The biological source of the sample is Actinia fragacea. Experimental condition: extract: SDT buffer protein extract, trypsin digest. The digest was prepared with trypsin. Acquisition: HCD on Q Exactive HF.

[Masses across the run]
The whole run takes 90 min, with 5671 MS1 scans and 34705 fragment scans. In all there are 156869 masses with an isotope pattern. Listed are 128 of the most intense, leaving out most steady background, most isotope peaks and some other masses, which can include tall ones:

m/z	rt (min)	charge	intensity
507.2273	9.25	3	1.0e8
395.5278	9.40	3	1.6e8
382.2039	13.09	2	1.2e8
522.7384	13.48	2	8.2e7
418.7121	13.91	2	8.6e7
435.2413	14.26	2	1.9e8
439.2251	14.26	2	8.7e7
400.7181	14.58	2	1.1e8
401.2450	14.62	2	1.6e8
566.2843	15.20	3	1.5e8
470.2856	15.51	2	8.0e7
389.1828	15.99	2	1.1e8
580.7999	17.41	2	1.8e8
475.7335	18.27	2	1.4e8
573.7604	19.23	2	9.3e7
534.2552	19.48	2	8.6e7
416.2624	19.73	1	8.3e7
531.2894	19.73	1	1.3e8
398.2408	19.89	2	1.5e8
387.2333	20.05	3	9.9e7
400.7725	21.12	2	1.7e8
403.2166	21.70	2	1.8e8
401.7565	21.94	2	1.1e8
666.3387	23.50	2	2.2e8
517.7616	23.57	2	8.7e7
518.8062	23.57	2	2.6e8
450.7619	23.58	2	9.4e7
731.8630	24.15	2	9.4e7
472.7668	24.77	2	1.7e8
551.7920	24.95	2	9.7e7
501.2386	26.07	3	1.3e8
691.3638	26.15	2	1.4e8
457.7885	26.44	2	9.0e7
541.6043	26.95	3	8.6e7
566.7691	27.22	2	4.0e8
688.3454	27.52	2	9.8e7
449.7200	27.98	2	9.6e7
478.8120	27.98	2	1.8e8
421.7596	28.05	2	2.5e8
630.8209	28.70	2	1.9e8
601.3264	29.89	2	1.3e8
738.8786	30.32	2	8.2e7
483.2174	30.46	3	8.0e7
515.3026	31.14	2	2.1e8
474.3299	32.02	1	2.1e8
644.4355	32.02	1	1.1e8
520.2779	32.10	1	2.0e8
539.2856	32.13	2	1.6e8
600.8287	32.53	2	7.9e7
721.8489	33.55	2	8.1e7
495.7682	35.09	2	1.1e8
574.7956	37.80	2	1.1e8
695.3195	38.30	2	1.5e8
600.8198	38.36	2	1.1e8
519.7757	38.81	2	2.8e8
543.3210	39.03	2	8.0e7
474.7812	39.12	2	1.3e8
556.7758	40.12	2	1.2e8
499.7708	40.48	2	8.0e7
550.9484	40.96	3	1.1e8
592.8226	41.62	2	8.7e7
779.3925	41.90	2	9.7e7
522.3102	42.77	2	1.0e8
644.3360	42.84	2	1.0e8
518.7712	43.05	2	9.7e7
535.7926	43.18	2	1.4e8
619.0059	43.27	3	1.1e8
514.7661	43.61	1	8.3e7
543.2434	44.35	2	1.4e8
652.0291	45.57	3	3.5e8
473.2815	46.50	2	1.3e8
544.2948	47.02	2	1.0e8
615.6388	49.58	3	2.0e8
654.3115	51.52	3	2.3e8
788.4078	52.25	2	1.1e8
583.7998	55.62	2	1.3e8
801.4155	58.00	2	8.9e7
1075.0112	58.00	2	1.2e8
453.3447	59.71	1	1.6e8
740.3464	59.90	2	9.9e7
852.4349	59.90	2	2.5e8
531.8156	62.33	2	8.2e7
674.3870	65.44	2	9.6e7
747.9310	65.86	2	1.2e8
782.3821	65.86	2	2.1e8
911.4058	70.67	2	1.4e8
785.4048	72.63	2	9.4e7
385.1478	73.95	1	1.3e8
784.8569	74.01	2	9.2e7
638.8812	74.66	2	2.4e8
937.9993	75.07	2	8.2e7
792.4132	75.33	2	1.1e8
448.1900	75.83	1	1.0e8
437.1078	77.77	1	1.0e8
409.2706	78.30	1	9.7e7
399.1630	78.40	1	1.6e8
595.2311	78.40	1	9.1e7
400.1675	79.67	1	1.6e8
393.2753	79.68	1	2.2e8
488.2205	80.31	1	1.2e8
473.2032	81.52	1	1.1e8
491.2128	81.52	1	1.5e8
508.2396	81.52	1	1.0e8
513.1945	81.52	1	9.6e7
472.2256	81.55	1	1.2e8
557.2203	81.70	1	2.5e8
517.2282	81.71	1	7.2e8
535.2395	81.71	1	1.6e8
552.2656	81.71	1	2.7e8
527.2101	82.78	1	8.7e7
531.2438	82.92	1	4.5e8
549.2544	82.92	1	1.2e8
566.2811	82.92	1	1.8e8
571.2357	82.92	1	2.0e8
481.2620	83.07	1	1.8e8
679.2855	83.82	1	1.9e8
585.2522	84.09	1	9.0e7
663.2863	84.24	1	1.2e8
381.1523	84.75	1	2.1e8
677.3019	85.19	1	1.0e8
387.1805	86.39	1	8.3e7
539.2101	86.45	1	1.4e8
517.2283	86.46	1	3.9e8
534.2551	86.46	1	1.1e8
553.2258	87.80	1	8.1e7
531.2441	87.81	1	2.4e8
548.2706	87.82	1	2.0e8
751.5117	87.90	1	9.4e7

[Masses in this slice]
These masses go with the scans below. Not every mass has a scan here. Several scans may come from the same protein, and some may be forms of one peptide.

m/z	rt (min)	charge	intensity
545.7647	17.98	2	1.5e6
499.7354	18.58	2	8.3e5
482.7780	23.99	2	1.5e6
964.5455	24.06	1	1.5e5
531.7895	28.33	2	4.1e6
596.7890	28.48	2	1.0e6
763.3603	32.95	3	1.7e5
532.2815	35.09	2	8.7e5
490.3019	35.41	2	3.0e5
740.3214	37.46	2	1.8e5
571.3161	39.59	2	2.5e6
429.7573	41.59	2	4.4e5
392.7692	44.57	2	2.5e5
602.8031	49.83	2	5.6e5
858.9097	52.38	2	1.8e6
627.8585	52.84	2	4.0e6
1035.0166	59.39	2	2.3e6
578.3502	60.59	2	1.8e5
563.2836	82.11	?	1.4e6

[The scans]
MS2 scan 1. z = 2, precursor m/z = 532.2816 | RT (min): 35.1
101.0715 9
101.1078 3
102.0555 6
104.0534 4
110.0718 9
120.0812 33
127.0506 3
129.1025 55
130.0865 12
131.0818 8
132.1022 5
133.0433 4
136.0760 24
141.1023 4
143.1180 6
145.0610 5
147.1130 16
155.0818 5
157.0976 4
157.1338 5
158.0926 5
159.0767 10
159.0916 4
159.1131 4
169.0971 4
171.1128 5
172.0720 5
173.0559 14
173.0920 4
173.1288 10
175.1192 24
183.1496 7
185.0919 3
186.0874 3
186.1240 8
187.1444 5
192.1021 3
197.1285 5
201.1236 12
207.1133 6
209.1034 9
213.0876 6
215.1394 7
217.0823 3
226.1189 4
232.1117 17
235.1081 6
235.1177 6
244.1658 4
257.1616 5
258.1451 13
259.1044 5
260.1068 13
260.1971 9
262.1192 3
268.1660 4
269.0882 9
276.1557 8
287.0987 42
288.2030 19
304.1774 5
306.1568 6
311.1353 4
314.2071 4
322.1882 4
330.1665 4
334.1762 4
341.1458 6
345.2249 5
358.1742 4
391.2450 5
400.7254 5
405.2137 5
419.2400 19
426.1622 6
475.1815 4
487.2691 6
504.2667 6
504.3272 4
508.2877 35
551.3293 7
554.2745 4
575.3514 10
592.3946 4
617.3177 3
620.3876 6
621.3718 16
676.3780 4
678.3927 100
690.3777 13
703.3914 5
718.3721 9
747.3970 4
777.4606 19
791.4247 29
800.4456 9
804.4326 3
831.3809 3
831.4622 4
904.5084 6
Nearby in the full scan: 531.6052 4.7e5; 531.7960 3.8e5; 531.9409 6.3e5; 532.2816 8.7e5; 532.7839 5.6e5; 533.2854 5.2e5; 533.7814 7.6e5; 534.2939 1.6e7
Peak assignments: 136.0760: imm(Y), 145.0610: a(2), 158.0926: y(1)-NH3, 173.0559: b(2), 175.1192: y(1), 257.1616: y(2)-NH3, 259.1044: a(3), 269.0882: b(3)-H2O, 287.0987: b(3), 334.1762: internal GIY, 345.2249: y(3), 405.2137: internal GIYA, 426.1622: b(5)-NH3, 508.2877: y(4), 621.3718: y(5), 678.3927: y(6), 777.4606: y(7)
Best hit: N[Deamidated]GNVGIYAVR
Probability: 90%
Alternative assignments: NGN[Deamidated]VGIYAVR (prob. 10%)

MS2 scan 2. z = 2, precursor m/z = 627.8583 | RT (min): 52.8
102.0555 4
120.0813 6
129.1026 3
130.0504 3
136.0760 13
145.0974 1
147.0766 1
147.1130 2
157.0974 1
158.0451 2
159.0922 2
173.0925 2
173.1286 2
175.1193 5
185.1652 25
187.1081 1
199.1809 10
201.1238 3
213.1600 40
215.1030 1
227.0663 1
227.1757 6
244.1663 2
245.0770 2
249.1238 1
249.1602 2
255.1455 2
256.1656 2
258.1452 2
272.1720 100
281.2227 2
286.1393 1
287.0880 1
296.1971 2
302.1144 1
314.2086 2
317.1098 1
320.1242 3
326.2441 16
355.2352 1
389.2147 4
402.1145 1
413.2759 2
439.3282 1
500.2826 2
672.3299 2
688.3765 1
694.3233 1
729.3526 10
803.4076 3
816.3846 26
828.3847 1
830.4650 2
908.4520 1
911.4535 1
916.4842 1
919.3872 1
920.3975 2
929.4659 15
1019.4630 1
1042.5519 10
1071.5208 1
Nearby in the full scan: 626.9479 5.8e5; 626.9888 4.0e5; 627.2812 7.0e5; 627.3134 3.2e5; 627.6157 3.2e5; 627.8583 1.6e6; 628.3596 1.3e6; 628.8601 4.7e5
Peak assignments: 173.1286: internal LS-CO, 175.1193: y(1), 185.1652: a(2), 199.1809: internal IL-CO, 201.1238: internal LS, 213.1600: b(2), 227.1757: internal IL, 255.1455: y(2)-NH3, 258.1452: internal LSG, 272.1720: y(2), 286.1393: internal GDL, 296.1971: internal ILS-H2O, 314.2086: internal ILS, 317.1098: internal SGGD, 326.2441: b(3), 413.2759: internal VILS, 439.3282: b(4), 500.2826: y(4), 672.3299: y(6), 729.3526: y(7), 816.3846: y(8), 911.4535: y(9)-H2O, 929.4659: y(9), 1042.5519: y(10)
Best hit: LVILSGGDLDPR
Probability: 99%

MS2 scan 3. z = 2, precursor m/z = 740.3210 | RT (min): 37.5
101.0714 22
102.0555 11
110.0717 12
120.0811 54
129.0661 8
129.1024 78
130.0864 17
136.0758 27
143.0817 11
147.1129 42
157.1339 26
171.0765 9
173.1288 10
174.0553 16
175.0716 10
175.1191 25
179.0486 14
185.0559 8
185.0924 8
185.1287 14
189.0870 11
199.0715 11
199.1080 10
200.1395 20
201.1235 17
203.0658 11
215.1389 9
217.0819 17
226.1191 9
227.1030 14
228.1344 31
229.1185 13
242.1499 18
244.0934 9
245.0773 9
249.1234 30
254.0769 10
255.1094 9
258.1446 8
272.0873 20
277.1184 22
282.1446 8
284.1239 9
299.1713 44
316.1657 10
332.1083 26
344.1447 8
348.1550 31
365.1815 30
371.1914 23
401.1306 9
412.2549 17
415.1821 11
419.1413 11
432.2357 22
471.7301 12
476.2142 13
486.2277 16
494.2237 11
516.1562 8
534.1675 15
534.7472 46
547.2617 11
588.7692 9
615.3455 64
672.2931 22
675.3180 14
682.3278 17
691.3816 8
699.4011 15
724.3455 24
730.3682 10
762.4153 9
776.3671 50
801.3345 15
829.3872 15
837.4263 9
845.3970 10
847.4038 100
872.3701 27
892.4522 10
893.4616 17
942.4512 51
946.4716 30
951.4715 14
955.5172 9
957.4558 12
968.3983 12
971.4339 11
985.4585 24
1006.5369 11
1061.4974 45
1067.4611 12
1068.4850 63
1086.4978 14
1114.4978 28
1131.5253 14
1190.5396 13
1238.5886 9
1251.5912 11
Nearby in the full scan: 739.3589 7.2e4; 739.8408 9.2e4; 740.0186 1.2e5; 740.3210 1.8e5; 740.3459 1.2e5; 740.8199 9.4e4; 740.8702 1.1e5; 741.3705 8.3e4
Peak assignments: 101.0714: imm(Q), 102.0555: imm(E), 175.0716: a(2), 175.1191: y(1), 185.0559: b(2)-H2O, 203.0658: b(2), 272.0873: b(3)-H2O, 332.1083: internal SED, 344.1447: internal EDV, 401.1306: b(4)-H2O, 415.1821: internal EDVA, 419.1413: b(4), 432.2357: y(3), 516.1562: b(5)-H2O, 534.1675: b(5), 547.2617: y(4), 675.3180: y(5), 776.3671: y(6), 829.3872: y(7)-H2O, 847.4038: y(7), 946.4716: y(8), 1061.4974: y(9), 1190.5396: y(10)
Best hit: DSSEDVATQDWAR
Probability: 99%

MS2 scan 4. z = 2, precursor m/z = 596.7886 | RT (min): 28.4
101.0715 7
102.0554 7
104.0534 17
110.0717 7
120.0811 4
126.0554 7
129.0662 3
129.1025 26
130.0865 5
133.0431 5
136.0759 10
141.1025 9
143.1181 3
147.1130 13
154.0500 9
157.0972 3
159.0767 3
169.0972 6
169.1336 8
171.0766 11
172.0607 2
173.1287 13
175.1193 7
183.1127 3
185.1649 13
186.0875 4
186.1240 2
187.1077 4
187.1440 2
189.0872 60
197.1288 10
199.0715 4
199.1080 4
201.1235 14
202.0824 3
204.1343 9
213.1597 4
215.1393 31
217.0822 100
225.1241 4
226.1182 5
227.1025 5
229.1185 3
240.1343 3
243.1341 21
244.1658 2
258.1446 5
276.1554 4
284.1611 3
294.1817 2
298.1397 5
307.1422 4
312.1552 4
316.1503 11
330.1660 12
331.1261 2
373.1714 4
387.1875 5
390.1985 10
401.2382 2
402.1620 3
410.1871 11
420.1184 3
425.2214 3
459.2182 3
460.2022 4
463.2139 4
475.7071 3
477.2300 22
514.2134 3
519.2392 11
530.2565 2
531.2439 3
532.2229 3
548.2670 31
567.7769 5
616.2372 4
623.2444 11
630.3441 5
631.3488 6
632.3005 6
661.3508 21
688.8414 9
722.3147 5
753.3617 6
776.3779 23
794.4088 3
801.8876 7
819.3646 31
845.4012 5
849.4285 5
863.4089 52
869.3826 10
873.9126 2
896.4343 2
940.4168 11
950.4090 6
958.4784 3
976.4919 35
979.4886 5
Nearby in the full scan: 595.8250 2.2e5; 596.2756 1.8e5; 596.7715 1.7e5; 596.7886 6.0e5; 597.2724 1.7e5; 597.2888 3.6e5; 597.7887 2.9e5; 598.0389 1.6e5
Peak assignments: 102.0554: imm(E), 129.1025: y(1)-H2O, 130.0865: y(1)-NH3, 147.1130: y(1), 159.0767: internal AS, 173.1287: internal LS-CO, 183.1127: internal LS-H2O, 189.0872: a(2), 199.0715: b(2)-H2O, 201.1235: internal LS, 202.0824: internal SN, 217.0822: b(2), 229.1185: internal DI, 258.1446: y(2)-H2O, 276.1554: y(2), 298.1397: internal LSD-H2O, 312.1552: b(3)-H2O, 316.1503: internal LSD, 330.1660: b(3), 331.1261: internal SNE, 373.1714: y(3)-NH3, 387.1875: internal SDIA, 390.1985: y(3), 402.1620: internal ASNE, 459.2182: y(4)-H2O, 460.2022: y(4)-NH3, 477.2300: y(4), 514.2134: b(5)-H2O, 530.2565: y(5)-H2O, 531.2439: y(5)-NH3, 532.2229: b(5), 548.2670: y(5), 661.3508: y(6), 776.3779: y(7), 845.4012: y(8)-H2O, 863.4089: y(8), 958.4784: y(9)-H2O, 976.4919: y(9)
Best hit: SELSDIASNEK
Probability: 99%
Another precursor seems to contribute: ELMPVC[Carbamidomethyl]GSDGK [z=2] - 204.1343: y(2), 243.1341: b(2), 463.2139: y(5), 623.2444: y(6), 722.3147: y(7), 819.3646: y(8), 950.4090: y(9)

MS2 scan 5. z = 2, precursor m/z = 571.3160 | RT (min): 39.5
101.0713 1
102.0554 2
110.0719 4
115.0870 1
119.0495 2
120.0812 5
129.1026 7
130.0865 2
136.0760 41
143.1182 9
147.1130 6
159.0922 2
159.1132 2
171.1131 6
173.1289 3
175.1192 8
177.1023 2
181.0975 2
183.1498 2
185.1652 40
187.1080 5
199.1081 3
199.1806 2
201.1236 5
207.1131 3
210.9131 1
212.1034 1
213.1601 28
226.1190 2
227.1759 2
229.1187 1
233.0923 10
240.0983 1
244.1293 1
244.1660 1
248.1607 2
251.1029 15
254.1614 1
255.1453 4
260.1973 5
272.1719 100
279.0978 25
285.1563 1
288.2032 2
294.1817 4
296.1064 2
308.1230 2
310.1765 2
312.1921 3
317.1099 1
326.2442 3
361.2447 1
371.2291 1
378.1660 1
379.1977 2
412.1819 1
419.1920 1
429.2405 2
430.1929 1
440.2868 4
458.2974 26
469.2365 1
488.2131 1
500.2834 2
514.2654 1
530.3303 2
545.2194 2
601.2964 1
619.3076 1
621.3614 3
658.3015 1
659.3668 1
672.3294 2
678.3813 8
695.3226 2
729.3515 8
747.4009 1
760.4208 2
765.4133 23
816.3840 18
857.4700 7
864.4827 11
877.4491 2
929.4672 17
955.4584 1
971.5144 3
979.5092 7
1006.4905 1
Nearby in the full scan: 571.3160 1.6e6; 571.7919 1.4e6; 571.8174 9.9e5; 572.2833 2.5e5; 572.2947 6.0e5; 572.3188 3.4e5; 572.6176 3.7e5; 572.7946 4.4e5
Relative to scan 2, the neutral mass is about 113.08 Da lighter. Recurring here: scan 2's y(1), y(2), y(4), y(6), y(7), y(8) and y(9). Shifted by that mass: scan 2's b(3) to 213.1601 (b(2) here), b(4) to 326.2442 (b(3) here).
Peak assignments: 173.1289: internal LS-CO, 175.1192: y(1), 185.1652: a(2), 199.1806: internal IL-CO, 201.1236: internal LS, 213.1601: b(2), 227.1759: internal IL, 229.1187: internal DL, 254.1614: y(2)-H2O, 255.1453: y(2)-NH3, 272.1719: y(2), 317.1099: internal SGGD, 326.2442: b(3), 371.2291: internal ILSG, 500.2834: y(4), 672.3294: y(6), 729.3515: y(7), 816.3840: y(8), 929.4672: y(9)
Best hit: VILSGGDLDPR
Probability: 99%

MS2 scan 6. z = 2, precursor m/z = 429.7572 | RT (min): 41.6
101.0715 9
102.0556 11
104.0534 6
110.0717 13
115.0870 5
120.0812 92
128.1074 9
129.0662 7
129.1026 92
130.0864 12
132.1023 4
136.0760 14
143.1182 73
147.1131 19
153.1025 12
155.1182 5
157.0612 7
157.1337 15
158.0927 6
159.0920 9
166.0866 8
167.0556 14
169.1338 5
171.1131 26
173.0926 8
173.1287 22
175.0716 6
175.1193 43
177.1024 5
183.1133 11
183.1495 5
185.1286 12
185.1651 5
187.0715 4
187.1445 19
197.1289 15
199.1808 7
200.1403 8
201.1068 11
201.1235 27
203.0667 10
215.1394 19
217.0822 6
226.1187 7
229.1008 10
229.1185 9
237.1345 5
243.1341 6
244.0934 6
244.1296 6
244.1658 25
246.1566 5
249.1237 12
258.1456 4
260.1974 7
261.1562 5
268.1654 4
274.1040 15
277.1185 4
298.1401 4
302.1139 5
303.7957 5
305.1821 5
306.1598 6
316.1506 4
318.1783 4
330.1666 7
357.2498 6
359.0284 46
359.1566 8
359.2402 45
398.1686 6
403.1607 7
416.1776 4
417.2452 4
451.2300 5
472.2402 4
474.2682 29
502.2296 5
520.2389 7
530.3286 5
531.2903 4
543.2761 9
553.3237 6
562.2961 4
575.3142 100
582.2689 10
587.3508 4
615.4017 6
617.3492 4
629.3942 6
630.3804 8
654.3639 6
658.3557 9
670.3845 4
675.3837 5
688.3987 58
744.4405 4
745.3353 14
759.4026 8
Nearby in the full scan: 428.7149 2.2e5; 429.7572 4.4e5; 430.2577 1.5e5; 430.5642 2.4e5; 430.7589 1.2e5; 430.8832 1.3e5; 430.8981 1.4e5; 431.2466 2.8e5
Peak assignments: 143.1182: a(2), 153.1025: b(2)-H2O, 158.0927: y(1)-NH3, 171.1131: b(2), 175.1193: y(1), 246.1566: y(2), 330.1666: internal ITD, 359.2402: y(3), 474.2682: y(4), 575.3142: y(5), 670.3845: y(6)-H2O, 688.3987: y(6)
Best hit: GLITDLAR
Probability: 95%

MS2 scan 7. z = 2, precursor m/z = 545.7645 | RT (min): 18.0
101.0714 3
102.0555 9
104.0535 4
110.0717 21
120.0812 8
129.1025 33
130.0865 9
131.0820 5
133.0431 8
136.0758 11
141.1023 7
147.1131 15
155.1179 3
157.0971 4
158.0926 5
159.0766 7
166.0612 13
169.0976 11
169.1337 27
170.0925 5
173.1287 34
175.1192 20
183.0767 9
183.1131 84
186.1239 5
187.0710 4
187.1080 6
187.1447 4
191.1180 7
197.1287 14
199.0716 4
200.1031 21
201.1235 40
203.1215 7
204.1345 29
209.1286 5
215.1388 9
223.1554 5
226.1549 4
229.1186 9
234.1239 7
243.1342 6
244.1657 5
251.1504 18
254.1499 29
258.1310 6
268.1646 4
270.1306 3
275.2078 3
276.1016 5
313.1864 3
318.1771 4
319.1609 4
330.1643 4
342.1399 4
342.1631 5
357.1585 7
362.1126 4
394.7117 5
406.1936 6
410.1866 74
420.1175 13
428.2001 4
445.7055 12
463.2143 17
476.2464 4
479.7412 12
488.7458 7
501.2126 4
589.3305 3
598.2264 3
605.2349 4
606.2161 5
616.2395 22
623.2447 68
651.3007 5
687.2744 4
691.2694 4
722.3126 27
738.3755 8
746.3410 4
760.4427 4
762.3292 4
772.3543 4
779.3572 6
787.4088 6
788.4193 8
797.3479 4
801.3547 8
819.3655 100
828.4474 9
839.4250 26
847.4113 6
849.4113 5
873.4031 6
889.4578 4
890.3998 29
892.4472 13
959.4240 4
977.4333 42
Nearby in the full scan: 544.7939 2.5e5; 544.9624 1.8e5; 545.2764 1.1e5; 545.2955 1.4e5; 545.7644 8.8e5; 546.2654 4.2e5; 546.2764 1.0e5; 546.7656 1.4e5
Peak assignments: 129.1025: y(1)-H2O, 130.0865: y(1)-NH3, 131.0820: internal SA-CO, 133.0431: imm(C(cam)), 141.1023: internal AP-CO, 147.1131: y(1), 159.0766: internal SA, 169.0976: internal AP, 169.1337: internal PV-CO, 173.1287: a(2), 183.1131: b(2)-H2O, 186.1239: y(2)-H2O, 187.1080: y(2)-NH3, 197.1287: internal PV, 201.1235: b(2), 204.1345: y(2), 244.1657: a(3), 254.1499: b(3)-H2O, 268.1646: internal APV, 319.1609: y(3), 357.1585: internal PVC[Carbamidomethyl], 406.1936: y(4), 410.1866: y(8)++, 420.1175: internal C[Carbamidomethyl]GSD, 445.7055: y(9)++, 463.2143: y(5), 501.2126: internal PVC[Carbamidomethyl]GS, 605.2349: y(6)-H2O, 606.2161: y(6)-NH3, 616.2395: internal PVC[Carbamidomethyl]GSD, 623.2447: y(6), 722.3126: y(7), 801.3547: y(8)-H2O, 819.3655: y(8), 890.3998: y(9), 959.4240: y(10)-H2O, 977.4333: y(10)
Best hit: ISAPVC[Carbamidomethyl]GSDGK
Probability: 99%

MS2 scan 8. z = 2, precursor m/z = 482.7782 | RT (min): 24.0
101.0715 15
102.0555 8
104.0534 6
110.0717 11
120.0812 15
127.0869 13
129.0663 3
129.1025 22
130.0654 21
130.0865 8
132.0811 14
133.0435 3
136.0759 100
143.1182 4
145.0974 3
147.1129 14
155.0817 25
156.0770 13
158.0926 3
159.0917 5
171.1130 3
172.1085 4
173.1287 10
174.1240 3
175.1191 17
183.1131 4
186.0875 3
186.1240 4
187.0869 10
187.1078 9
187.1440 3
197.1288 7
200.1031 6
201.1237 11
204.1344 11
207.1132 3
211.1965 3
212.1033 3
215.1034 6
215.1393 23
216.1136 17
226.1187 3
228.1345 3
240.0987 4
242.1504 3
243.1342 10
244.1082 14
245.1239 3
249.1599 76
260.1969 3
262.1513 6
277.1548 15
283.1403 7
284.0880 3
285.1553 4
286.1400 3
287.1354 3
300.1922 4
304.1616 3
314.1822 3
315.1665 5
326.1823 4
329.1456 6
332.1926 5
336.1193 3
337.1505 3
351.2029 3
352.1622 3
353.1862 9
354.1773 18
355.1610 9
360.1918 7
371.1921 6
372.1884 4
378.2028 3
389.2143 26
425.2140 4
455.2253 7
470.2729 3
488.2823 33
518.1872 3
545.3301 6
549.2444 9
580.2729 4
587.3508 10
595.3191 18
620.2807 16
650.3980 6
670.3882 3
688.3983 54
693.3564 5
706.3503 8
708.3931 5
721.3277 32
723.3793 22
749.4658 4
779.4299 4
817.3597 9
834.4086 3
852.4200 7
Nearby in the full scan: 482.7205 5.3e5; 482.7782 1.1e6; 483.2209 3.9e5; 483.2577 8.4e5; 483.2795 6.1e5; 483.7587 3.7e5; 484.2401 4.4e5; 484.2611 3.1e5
Peak assignments: 101.0715: imm(Q), 129.1025: y(1)-H2O, 130.0865: y(1)-NH3, 136.0759: imm(Y), 147.1129: y(1), 186.1240: y(2)-H2O, 187.1078: y(2)-NH3, 204.1344: y(2), 249.1599: a(2), 277.1548: b(2), 285.1553: internal VGQ, 300.1922: internal TVV, 314.1822: y(3)-H2O, 315.1665: y(3)-NH3, 332.1926: y(3), 360.1918: b(3)-H2O, 372.1884: y(4)-NH3, 378.2028: b(3), 389.2143: y(4), 488.2823: y(5), 587.3508: y(6), 670.3882: y(7)-H2O, 688.3983: y(7)
Best hit: YITVVGQGK
Probability: 99%

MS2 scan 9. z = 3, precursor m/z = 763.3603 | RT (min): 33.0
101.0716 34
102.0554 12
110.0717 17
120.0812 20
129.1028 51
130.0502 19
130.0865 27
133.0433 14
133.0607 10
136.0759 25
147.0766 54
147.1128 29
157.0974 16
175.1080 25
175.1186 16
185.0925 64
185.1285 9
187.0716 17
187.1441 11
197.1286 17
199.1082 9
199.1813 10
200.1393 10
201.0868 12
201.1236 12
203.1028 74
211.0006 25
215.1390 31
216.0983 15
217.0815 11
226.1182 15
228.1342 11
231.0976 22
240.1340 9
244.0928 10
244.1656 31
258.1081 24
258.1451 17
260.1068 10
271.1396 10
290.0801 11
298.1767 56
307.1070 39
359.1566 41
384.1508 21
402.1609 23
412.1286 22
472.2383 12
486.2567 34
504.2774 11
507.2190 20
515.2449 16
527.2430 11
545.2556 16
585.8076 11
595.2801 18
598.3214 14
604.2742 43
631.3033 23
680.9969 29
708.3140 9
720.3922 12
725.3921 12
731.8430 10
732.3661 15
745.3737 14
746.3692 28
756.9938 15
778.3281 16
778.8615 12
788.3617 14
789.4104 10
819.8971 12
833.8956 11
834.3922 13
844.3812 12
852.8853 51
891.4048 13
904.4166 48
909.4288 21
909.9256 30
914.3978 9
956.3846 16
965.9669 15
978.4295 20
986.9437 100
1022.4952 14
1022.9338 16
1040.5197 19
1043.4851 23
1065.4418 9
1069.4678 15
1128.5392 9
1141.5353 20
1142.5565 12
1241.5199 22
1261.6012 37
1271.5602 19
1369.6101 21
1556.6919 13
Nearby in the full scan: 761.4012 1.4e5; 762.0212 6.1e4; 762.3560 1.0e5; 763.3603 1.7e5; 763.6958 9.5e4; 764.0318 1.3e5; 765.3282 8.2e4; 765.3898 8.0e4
Peak assignments: 101.0716: imm(Q), 102.0554: imm(E), 130.0502: y(1)-NH3, 133.0433: imm(C(cam)), 147.0766: y(1), 175.1080: a(2), 185.0925: b(2)-H2O, 203.1028: b(2), 290.0801: y(2)-NH3, 298.1767: b(3)-H2O, 307.1070: y(2), 507.2190: y(4), 527.2430: b(9)-NH3++, 595.2801: internal PERPD, 604.2742: y(5), 732.3661: y(6), 778.8615: b(14)++, 833.8956: b(15)-H2O++, 834.3922: b(15)-NH3++, 904.4166: y(8), 978.4295: y(17)-NH3++, 986.9437: y(17)++, 1043.4851: y(18)++, 1271.5602: b(11), 1556.6919: b(14)
Best hit: TTLPERPDC[Carbamidomethyl]SNIGDKPTVC[Carbamidomethyl]Q
Probability: 90%

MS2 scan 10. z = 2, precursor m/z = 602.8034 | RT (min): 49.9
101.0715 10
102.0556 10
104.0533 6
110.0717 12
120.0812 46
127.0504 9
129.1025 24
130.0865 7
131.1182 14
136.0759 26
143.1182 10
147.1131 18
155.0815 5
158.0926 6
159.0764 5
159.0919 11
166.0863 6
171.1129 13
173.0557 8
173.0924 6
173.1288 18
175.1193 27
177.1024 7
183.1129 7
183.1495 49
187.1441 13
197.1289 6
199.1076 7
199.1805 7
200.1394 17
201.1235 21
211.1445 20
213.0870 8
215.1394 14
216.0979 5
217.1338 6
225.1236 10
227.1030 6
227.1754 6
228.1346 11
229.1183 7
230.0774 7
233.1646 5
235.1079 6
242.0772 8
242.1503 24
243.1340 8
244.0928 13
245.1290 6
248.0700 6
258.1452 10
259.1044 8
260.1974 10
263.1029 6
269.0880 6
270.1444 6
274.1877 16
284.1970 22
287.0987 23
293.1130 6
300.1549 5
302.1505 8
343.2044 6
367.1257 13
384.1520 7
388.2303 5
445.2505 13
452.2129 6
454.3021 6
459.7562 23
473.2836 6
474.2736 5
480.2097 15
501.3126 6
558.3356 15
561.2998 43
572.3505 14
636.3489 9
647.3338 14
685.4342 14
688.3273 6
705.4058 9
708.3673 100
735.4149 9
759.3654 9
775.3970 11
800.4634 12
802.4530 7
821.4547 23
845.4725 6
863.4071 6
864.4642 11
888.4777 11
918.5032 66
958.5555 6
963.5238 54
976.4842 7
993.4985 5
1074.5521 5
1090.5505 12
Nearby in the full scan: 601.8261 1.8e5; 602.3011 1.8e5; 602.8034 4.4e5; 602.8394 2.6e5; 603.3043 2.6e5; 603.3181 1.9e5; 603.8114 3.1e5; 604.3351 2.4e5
Peak assignments: 102.0556: imm(E), 120.0812: imm(F), 158.0926: y(1)-NH3, 173.0557: b(2), 175.1193: y(1), 259.1044: a(3), 269.0880: b(3)-H2O, 274.1877: y(2), 287.0987: b(3), 367.1257: b(4)-NH3, 384.1520: b(4), 459.7562: y(8)++, 480.2097: b(5)-NH3, 561.2998: y(5), 708.3673: y(6), 821.4547: y(7), 918.5032: y(8)
Best hit: N[Deamidated]GNPIFGTEVR
Probability: 85%
Alternative assignments: NGN[Deamidated]PIFGTEVR (prob. 10%)

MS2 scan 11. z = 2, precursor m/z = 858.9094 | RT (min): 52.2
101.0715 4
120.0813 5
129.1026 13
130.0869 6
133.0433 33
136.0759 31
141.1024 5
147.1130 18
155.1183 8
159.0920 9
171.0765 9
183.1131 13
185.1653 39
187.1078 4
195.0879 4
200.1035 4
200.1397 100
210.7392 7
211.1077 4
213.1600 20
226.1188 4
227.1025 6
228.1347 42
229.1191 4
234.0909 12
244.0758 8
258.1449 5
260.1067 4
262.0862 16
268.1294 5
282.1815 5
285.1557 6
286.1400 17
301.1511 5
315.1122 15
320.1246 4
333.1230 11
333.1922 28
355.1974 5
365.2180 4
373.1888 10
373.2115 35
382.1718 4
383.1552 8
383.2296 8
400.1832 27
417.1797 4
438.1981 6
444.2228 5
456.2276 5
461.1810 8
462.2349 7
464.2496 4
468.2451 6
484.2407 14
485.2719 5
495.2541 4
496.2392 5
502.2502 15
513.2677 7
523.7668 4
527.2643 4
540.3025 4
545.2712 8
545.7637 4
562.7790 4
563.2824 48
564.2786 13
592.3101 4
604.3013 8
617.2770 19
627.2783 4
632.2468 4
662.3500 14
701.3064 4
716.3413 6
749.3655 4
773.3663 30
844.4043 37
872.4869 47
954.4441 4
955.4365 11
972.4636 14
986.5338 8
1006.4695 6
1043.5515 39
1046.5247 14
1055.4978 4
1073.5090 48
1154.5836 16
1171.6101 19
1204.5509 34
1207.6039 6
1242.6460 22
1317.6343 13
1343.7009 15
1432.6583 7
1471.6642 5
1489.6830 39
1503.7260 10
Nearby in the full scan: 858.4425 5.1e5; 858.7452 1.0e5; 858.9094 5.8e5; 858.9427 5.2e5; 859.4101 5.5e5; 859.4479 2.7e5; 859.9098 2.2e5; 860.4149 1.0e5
Peak assignments: 101.0715: imm(Q), 129.1026: y(1)-H2O, 130.0869: y(1)-NH3, 147.1130: y(1), 200.1035: internal QA, 200.1397: a(2), 211.1077: b(2)-NH3, 227.1025: internal EP, 228.1347: b(2), 229.1191: internal DL, 258.1449: y(2)-H2O, 268.1294: b(3)-NH3, 285.1557: b(3), 286.1400: internal IGD, 301.1511: internal TQA, 355.1974: y(3)-H2O, 373.2115: y(3), 382.1718: b(4)-H2O, 383.1552: b(4)-NH3, 400.1832: b(4), 417.1797: internal GDLM, 484.2407: y(4)-H2O, 485.2719: a(5), 495.2541: b(5)-H2O, 496.2392: b(5)-NH3, 502.2502: y(4), 513.2677: b(5), 617.2770: y(5), 627.2783: b(6)-NH3, 716.3413: y(6), 773.3663: y(7), 844.4043: y(8), 954.4441: y(9)-H2O, 955.4365: y(9)-NH3, 972.4636: y(9), 1055.4978: y(10)-H2O, 1073.5090: y(10), 1204.5509: y(11), 1317.6343: y(12), 1432.6583: y(13), 1471.6642: y(14)-H2O, 1489.6830: y(14)
Best hit: NIGDLMTQAGVDEPEK
Probability: 99%
Another precursor seems to contribute: LVC[Carbamidomethyl]TAQGNPLVTEWK [z=2] - 213.1600: b(2), 333.1922: y(2), 373.1888: b(3), 462.2349: y(3), 545.2712: b(5), 563.2824: y(4), 662.3500: y(5), 872.4869: y(7), 986.5338: y(8), 1043.5515: y(9), 1171.6101: y(10), 1242.6460: y(11), 1343.7009: y(12), 1503.7260: y(13)

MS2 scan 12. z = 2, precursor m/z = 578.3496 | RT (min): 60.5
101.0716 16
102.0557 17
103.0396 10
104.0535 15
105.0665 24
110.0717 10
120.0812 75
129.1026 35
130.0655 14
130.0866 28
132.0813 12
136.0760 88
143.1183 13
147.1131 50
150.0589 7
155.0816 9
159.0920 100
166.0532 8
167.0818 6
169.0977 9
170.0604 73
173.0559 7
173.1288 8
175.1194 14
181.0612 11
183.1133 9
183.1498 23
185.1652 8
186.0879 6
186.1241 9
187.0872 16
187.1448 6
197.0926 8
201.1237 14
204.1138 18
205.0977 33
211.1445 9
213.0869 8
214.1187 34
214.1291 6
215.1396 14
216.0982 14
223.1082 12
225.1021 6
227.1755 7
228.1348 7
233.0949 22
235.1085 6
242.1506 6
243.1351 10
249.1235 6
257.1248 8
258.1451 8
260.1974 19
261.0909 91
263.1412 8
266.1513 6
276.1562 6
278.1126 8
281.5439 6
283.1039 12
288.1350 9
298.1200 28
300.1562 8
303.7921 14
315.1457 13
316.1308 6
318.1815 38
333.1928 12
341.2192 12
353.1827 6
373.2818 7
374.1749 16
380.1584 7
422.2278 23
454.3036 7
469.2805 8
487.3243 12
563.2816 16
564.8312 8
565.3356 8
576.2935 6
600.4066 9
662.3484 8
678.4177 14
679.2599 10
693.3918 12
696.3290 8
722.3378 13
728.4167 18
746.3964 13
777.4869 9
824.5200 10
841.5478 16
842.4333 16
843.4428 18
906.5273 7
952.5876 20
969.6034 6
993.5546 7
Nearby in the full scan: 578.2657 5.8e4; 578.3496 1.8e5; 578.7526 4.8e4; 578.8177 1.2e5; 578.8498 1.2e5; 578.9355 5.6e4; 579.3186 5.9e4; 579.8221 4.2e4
Peak assignments: 101.0716: imm(Q), 129.1026: y(1)-H2O, 130.0866: y(1)-NH3, 147.1131: y(1), 159.0920: imm(W), 260.1974: y(2), 298.1200: b(2)-NH3, 315.1457: b(2), 373.2818: y(3), 487.3243: y(4), 600.4066: y(5), 824.5200: y(7)-NH3, 841.5478: y(7), 952.5876: y(8)-NH3, 969.6034: y(8)
Best hit: WQQIINLIK
Probability: 99%

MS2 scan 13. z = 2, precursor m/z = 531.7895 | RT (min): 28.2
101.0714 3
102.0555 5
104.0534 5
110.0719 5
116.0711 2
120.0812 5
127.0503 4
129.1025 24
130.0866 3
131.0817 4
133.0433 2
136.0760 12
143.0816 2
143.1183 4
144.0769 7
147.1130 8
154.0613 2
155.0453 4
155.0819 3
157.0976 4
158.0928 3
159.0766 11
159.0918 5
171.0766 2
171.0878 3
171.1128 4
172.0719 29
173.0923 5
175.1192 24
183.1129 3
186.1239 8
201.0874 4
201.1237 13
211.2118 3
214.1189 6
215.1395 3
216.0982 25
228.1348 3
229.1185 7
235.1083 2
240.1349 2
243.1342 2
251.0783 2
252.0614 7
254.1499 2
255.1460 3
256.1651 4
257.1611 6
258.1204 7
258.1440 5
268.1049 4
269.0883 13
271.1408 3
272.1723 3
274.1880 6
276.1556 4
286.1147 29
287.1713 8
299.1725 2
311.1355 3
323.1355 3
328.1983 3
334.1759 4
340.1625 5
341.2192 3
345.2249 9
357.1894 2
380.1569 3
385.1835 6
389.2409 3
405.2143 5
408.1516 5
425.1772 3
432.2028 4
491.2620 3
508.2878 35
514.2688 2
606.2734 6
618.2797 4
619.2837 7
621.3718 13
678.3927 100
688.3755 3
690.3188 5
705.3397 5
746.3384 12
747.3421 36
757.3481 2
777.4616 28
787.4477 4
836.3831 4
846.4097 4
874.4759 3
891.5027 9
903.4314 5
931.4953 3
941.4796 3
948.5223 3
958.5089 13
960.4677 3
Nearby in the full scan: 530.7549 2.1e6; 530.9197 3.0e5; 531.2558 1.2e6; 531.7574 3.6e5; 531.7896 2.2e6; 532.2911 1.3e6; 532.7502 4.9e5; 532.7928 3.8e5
Against scan 1, this peptide measures about 0.98 Da lighter. Recurring here: that scan's y(1), y(3), y(4), y(5), y(6) and y(7). Moved by the same mass: that scan's b(2) to 172.0719, b(3) to 286.1147.
Peak assignments: 129.1025: internal VG-CO, 136.0760: imm(Y), 143.1183: internal GI-CO, 144.0769: a(2), 154.0613: b(2)-H2O, 155.0453: b(2)-NH3, 157.0976: internal VG, 158.0928: y(1)-NH3, 171.1128: internal GI, 172.0719: b(2), 175.1192: y(1), 186.1239: internal NV-CO, 214.1189: internal NV, 235.1083: internal YA, 257.1611: y(2)-NH3, 258.1204: a(3), 268.1049: b(3)-H2O, 269.0883: b(3)-NH3, 271.1408: internal GNV, 274.1880: y(2), 286.1147: b(3), 328.1983: y(3)-NH3, 334.1759: internal GIY, 345.2249: y(3), 357.1894: a(4), 385.1835: b(4), 405.2143: internal GIYA, 425.1772: b(5)-NH3, 491.2620: y(4)-NH3, 508.2878: y(4), 621.3718: y(5), 678.3927: y(6), 777.4616: y(7), 874.4759: y(8)-NH3, 891.5027: y(8), 931.4953: y(9)-NH3, 948.5223: y(9)
Best hit: NGNVGIYAVR
Probability: 99%
Another precursor seems to contribute: TGGVGAWC[Carbamidomethyl]PR [z=2] - 159.0766: b(2), 216.0982: b(3), 272.1723: y(2), 432.2028: y(3), 618.2797: y(4), 746.3384: y(6)

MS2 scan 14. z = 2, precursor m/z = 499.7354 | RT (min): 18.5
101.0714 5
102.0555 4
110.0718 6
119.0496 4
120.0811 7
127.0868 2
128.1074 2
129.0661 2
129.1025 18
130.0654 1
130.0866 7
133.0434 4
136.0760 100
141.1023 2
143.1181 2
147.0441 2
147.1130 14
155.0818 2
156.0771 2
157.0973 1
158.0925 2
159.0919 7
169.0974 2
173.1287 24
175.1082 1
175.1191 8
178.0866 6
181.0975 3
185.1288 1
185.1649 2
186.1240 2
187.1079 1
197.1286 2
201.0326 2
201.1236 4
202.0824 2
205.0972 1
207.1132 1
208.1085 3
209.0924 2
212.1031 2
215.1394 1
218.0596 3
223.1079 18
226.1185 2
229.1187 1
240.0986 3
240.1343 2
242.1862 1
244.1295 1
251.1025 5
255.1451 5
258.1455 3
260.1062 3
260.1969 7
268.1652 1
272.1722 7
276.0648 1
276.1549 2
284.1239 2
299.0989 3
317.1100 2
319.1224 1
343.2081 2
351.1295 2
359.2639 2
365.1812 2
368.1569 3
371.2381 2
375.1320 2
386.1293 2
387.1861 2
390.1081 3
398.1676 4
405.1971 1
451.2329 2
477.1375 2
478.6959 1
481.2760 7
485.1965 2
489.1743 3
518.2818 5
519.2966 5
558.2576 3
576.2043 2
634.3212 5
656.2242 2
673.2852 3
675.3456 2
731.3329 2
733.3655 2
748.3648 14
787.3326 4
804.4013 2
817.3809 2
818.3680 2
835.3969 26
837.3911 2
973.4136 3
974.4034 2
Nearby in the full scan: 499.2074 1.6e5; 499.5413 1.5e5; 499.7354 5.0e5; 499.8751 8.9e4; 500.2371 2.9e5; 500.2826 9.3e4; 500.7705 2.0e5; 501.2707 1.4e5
Peak assignments: 129.1025: y(1)-H2O, 130.0866: y(1)-NH3, 133.0434: imm(C(cam)), 136.0760: imm(Y), 147.1130: y(1), 202.0824: internal SN, 223.1079: a(2), 242.1862: y(2)-H2O, 251.1025: b(2), 260.1062: internal C[Carbamidomethyl]V, 260.1969: y(2), 276.0648: internal DC[Carbamidomethyl], 299.0989: internal SND-H2O, 317.1100: internal SND, 359.2639: y(3), 375.1320: internal DC[Carbamidomethyl]V, 390.1081: internal NDC[Carbamidomethyl], 477.1375: internal SNDC[Carbamidomethyl], 489.1743: internal NDC[Carbamidomethyl]V, 519.2966: y(4), 634.3212: y(5), 731.3329: y(6)-NH3, 748.3648: y(6), 817.3809: y(7)-H2O, 818.3680: y(7)-NH3, 835.3969: y(7)
Best hit: YSNDC[Carbamidomethyl]VLK
Probability: 99%

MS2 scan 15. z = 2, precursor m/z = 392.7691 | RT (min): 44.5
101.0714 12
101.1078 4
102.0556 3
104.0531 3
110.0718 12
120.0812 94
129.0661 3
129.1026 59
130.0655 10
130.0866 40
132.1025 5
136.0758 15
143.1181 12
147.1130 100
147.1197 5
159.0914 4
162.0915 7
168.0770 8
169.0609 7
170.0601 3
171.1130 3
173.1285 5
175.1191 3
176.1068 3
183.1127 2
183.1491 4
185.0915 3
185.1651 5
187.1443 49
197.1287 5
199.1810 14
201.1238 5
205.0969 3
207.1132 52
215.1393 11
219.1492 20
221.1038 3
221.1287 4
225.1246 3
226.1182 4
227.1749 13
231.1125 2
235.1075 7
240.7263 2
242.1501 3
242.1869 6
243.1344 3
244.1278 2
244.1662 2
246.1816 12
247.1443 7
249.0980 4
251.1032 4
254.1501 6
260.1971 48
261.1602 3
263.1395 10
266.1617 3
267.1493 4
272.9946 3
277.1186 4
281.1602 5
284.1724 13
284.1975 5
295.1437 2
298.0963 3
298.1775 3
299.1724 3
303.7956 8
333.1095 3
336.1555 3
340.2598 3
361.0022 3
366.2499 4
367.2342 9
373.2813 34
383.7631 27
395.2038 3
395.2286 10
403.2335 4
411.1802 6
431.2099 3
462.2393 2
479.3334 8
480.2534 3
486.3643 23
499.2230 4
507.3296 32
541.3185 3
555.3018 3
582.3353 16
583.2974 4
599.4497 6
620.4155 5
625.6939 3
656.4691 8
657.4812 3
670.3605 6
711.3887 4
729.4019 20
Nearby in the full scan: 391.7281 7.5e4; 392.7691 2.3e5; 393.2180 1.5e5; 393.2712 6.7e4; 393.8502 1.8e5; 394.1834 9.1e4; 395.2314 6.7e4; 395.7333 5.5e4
Peak assignments: 101.0714: a(1), 101.1078: imm(K), 129.1026: y(1)-H2O, 130.0866: y(1)-NH3, 147.1130: y(1), 168.0770: b(2)-H2O, 169.0609: b(2)-NH3, 242.1869: y(2)-H2O, 260.1971: y(2), 281.1602: b(3)-H2O, 284.1975: internal GLL, 299.1724: b(3), 340.2598: internal LLL, 373.2813: y(3), 383.7631: p-H2O++, 395.2286: b(4)-NH3, 486.3643: y(4), 507.3296: b(5)-H2O, 599.4497: y(5), 620.4155: b(6)-H2O, 656.4691: y(6)
Best hit: QGLLLLK
Probability: 98%

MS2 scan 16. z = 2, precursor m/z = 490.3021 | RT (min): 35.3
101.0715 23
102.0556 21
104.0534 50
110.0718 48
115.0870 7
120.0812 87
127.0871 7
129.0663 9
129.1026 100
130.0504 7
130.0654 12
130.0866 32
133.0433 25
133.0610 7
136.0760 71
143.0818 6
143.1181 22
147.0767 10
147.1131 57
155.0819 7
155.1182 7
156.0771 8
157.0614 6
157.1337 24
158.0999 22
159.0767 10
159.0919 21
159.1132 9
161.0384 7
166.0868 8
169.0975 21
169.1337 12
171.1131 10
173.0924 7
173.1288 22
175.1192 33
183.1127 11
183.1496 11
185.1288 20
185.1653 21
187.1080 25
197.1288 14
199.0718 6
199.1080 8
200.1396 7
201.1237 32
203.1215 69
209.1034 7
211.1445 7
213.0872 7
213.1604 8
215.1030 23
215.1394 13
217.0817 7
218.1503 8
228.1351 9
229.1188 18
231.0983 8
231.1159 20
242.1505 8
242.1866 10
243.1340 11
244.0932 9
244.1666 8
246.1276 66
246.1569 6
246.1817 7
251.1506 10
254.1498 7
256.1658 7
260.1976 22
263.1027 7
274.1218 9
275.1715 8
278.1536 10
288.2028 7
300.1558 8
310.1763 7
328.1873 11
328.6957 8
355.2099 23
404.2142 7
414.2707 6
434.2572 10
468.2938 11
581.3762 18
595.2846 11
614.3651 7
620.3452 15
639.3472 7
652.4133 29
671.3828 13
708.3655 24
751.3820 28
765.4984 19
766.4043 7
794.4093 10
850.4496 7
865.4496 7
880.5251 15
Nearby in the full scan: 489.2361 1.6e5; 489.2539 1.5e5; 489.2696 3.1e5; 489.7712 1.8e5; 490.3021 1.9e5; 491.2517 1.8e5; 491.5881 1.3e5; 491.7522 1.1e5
Peak assignments: 110.0718: imm(H), 129.1026: y(1)-H2O, 130.0866: y(1)-NH3, 147.1131: y(1), 187.1080: a(2), 200.1396: y(2)-H2O, 201.1237: y(2)-NH3, 215.1030: b(2), 218.1503: y(2), 300.1558: internal DLA, 310.1763: b(3)-H2O, 328.1873: b(3), 355.2099: y(3), 468.2938: y(4), 581.3762: y(5), 652.4133: y(6), 765.4984: y(7), 880.5251: y(8)
Best hit: VDLALLHAK
Probability: 99%

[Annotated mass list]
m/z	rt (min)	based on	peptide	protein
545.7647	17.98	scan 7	ISAPVC[Carbamidomethyl]GSDGK	Uncharacterized protein LOC116307005 (A0A6P8J4T9)
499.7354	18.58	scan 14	YSNDC[Carbamidomethyl]VLK	Uncharacterized protein LOC116307005 (A0A6P8J4T9)
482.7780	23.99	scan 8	YITVVGQGK	Uncharacterized protein LOC116307005 (A0A6P8J4T9)
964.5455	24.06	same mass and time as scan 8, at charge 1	YITVVGQGK	Uncharacterized protein LOC116307005 (A0A6P8J4T9)
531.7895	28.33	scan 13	NGNVGIYAVR	Uncharacterized protein LOC116307005 (A0A6P8J4T9)
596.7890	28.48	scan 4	SELSDIASNEK	Uncharacterized protein LOC116307005 (A0A6P8J4T9)
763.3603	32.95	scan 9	TTLPERPDC[Carbamidomethyl]SNIGDKPTVC[Carbamidomethyl]Q	Uncharacterized protein LOC116307005 (A0A6P8J4T9)
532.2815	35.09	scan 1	N[Deamidated]GNVGIYAVR (site uncertain)	Uncharacterized protein LOC116307005 (A0A6P8J4T9)
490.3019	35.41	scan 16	VDLALLHAK	Uncharacterized protein LOC116307005 (A0A6P8J4T9)
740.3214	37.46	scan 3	DSSEDVATQDWAR	Uncharacterized protein LOC116307005 (A0A6P8J4T9)
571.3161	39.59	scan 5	VILSGGDLDPR	Uncharacterized protein LOC116307005 (A0A6P8J4T9)
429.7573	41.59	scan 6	GLITDLAR	HECT-type E3 ubiquitin transferase (A0A6P8J272)
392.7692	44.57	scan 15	QGLLLLK	HECT-type E3 ubiquitin transferase (A0A6P8J272)
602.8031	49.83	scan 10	N[Deamidated]GNPIFGTEVR (site uncertain)	Uncharacterized protein LOC116307005 (A0A6P8J4T9)
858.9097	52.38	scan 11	NIGDLMTQAGVDEPEK	Heat shock factor-binding protein 1 (A0A6P8ICN9)
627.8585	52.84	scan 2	LVILSGGDLDPR	Uncharacterized protein LOC116307005 (A0A6P8J4T9)
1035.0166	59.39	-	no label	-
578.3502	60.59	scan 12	WQQIINLIK	Uncharacterized protein LOC116307005 (A0A6P8J4T9)
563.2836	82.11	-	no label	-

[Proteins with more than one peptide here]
- Scans 1, 2, 3, 4, 5, 7, 8, 9, 10, 12, 13, 14 and 16: 12 peptides of Uncharacterized protein LOC116307005 (LOC116307005, A0A6P8J4T9, Actinia tenebrosa). These scans cover residues 1446-1454, 2627-2646, 3409-3419, 5406-5414, 6631-6641, 6643-6650, 6862-6870, 7069-7079, 7126-7138, 7461-7472 and 7486-7495 of its 7743 residues.
- Scans 6 and 15: 2 peptides of HECT-type E3 ubiquitin transferase (LOC116307541, A0A6P8J272, Actinia tenebrosa). These scans cover residues 915-921 and 2255-2262 of its 4415 residues.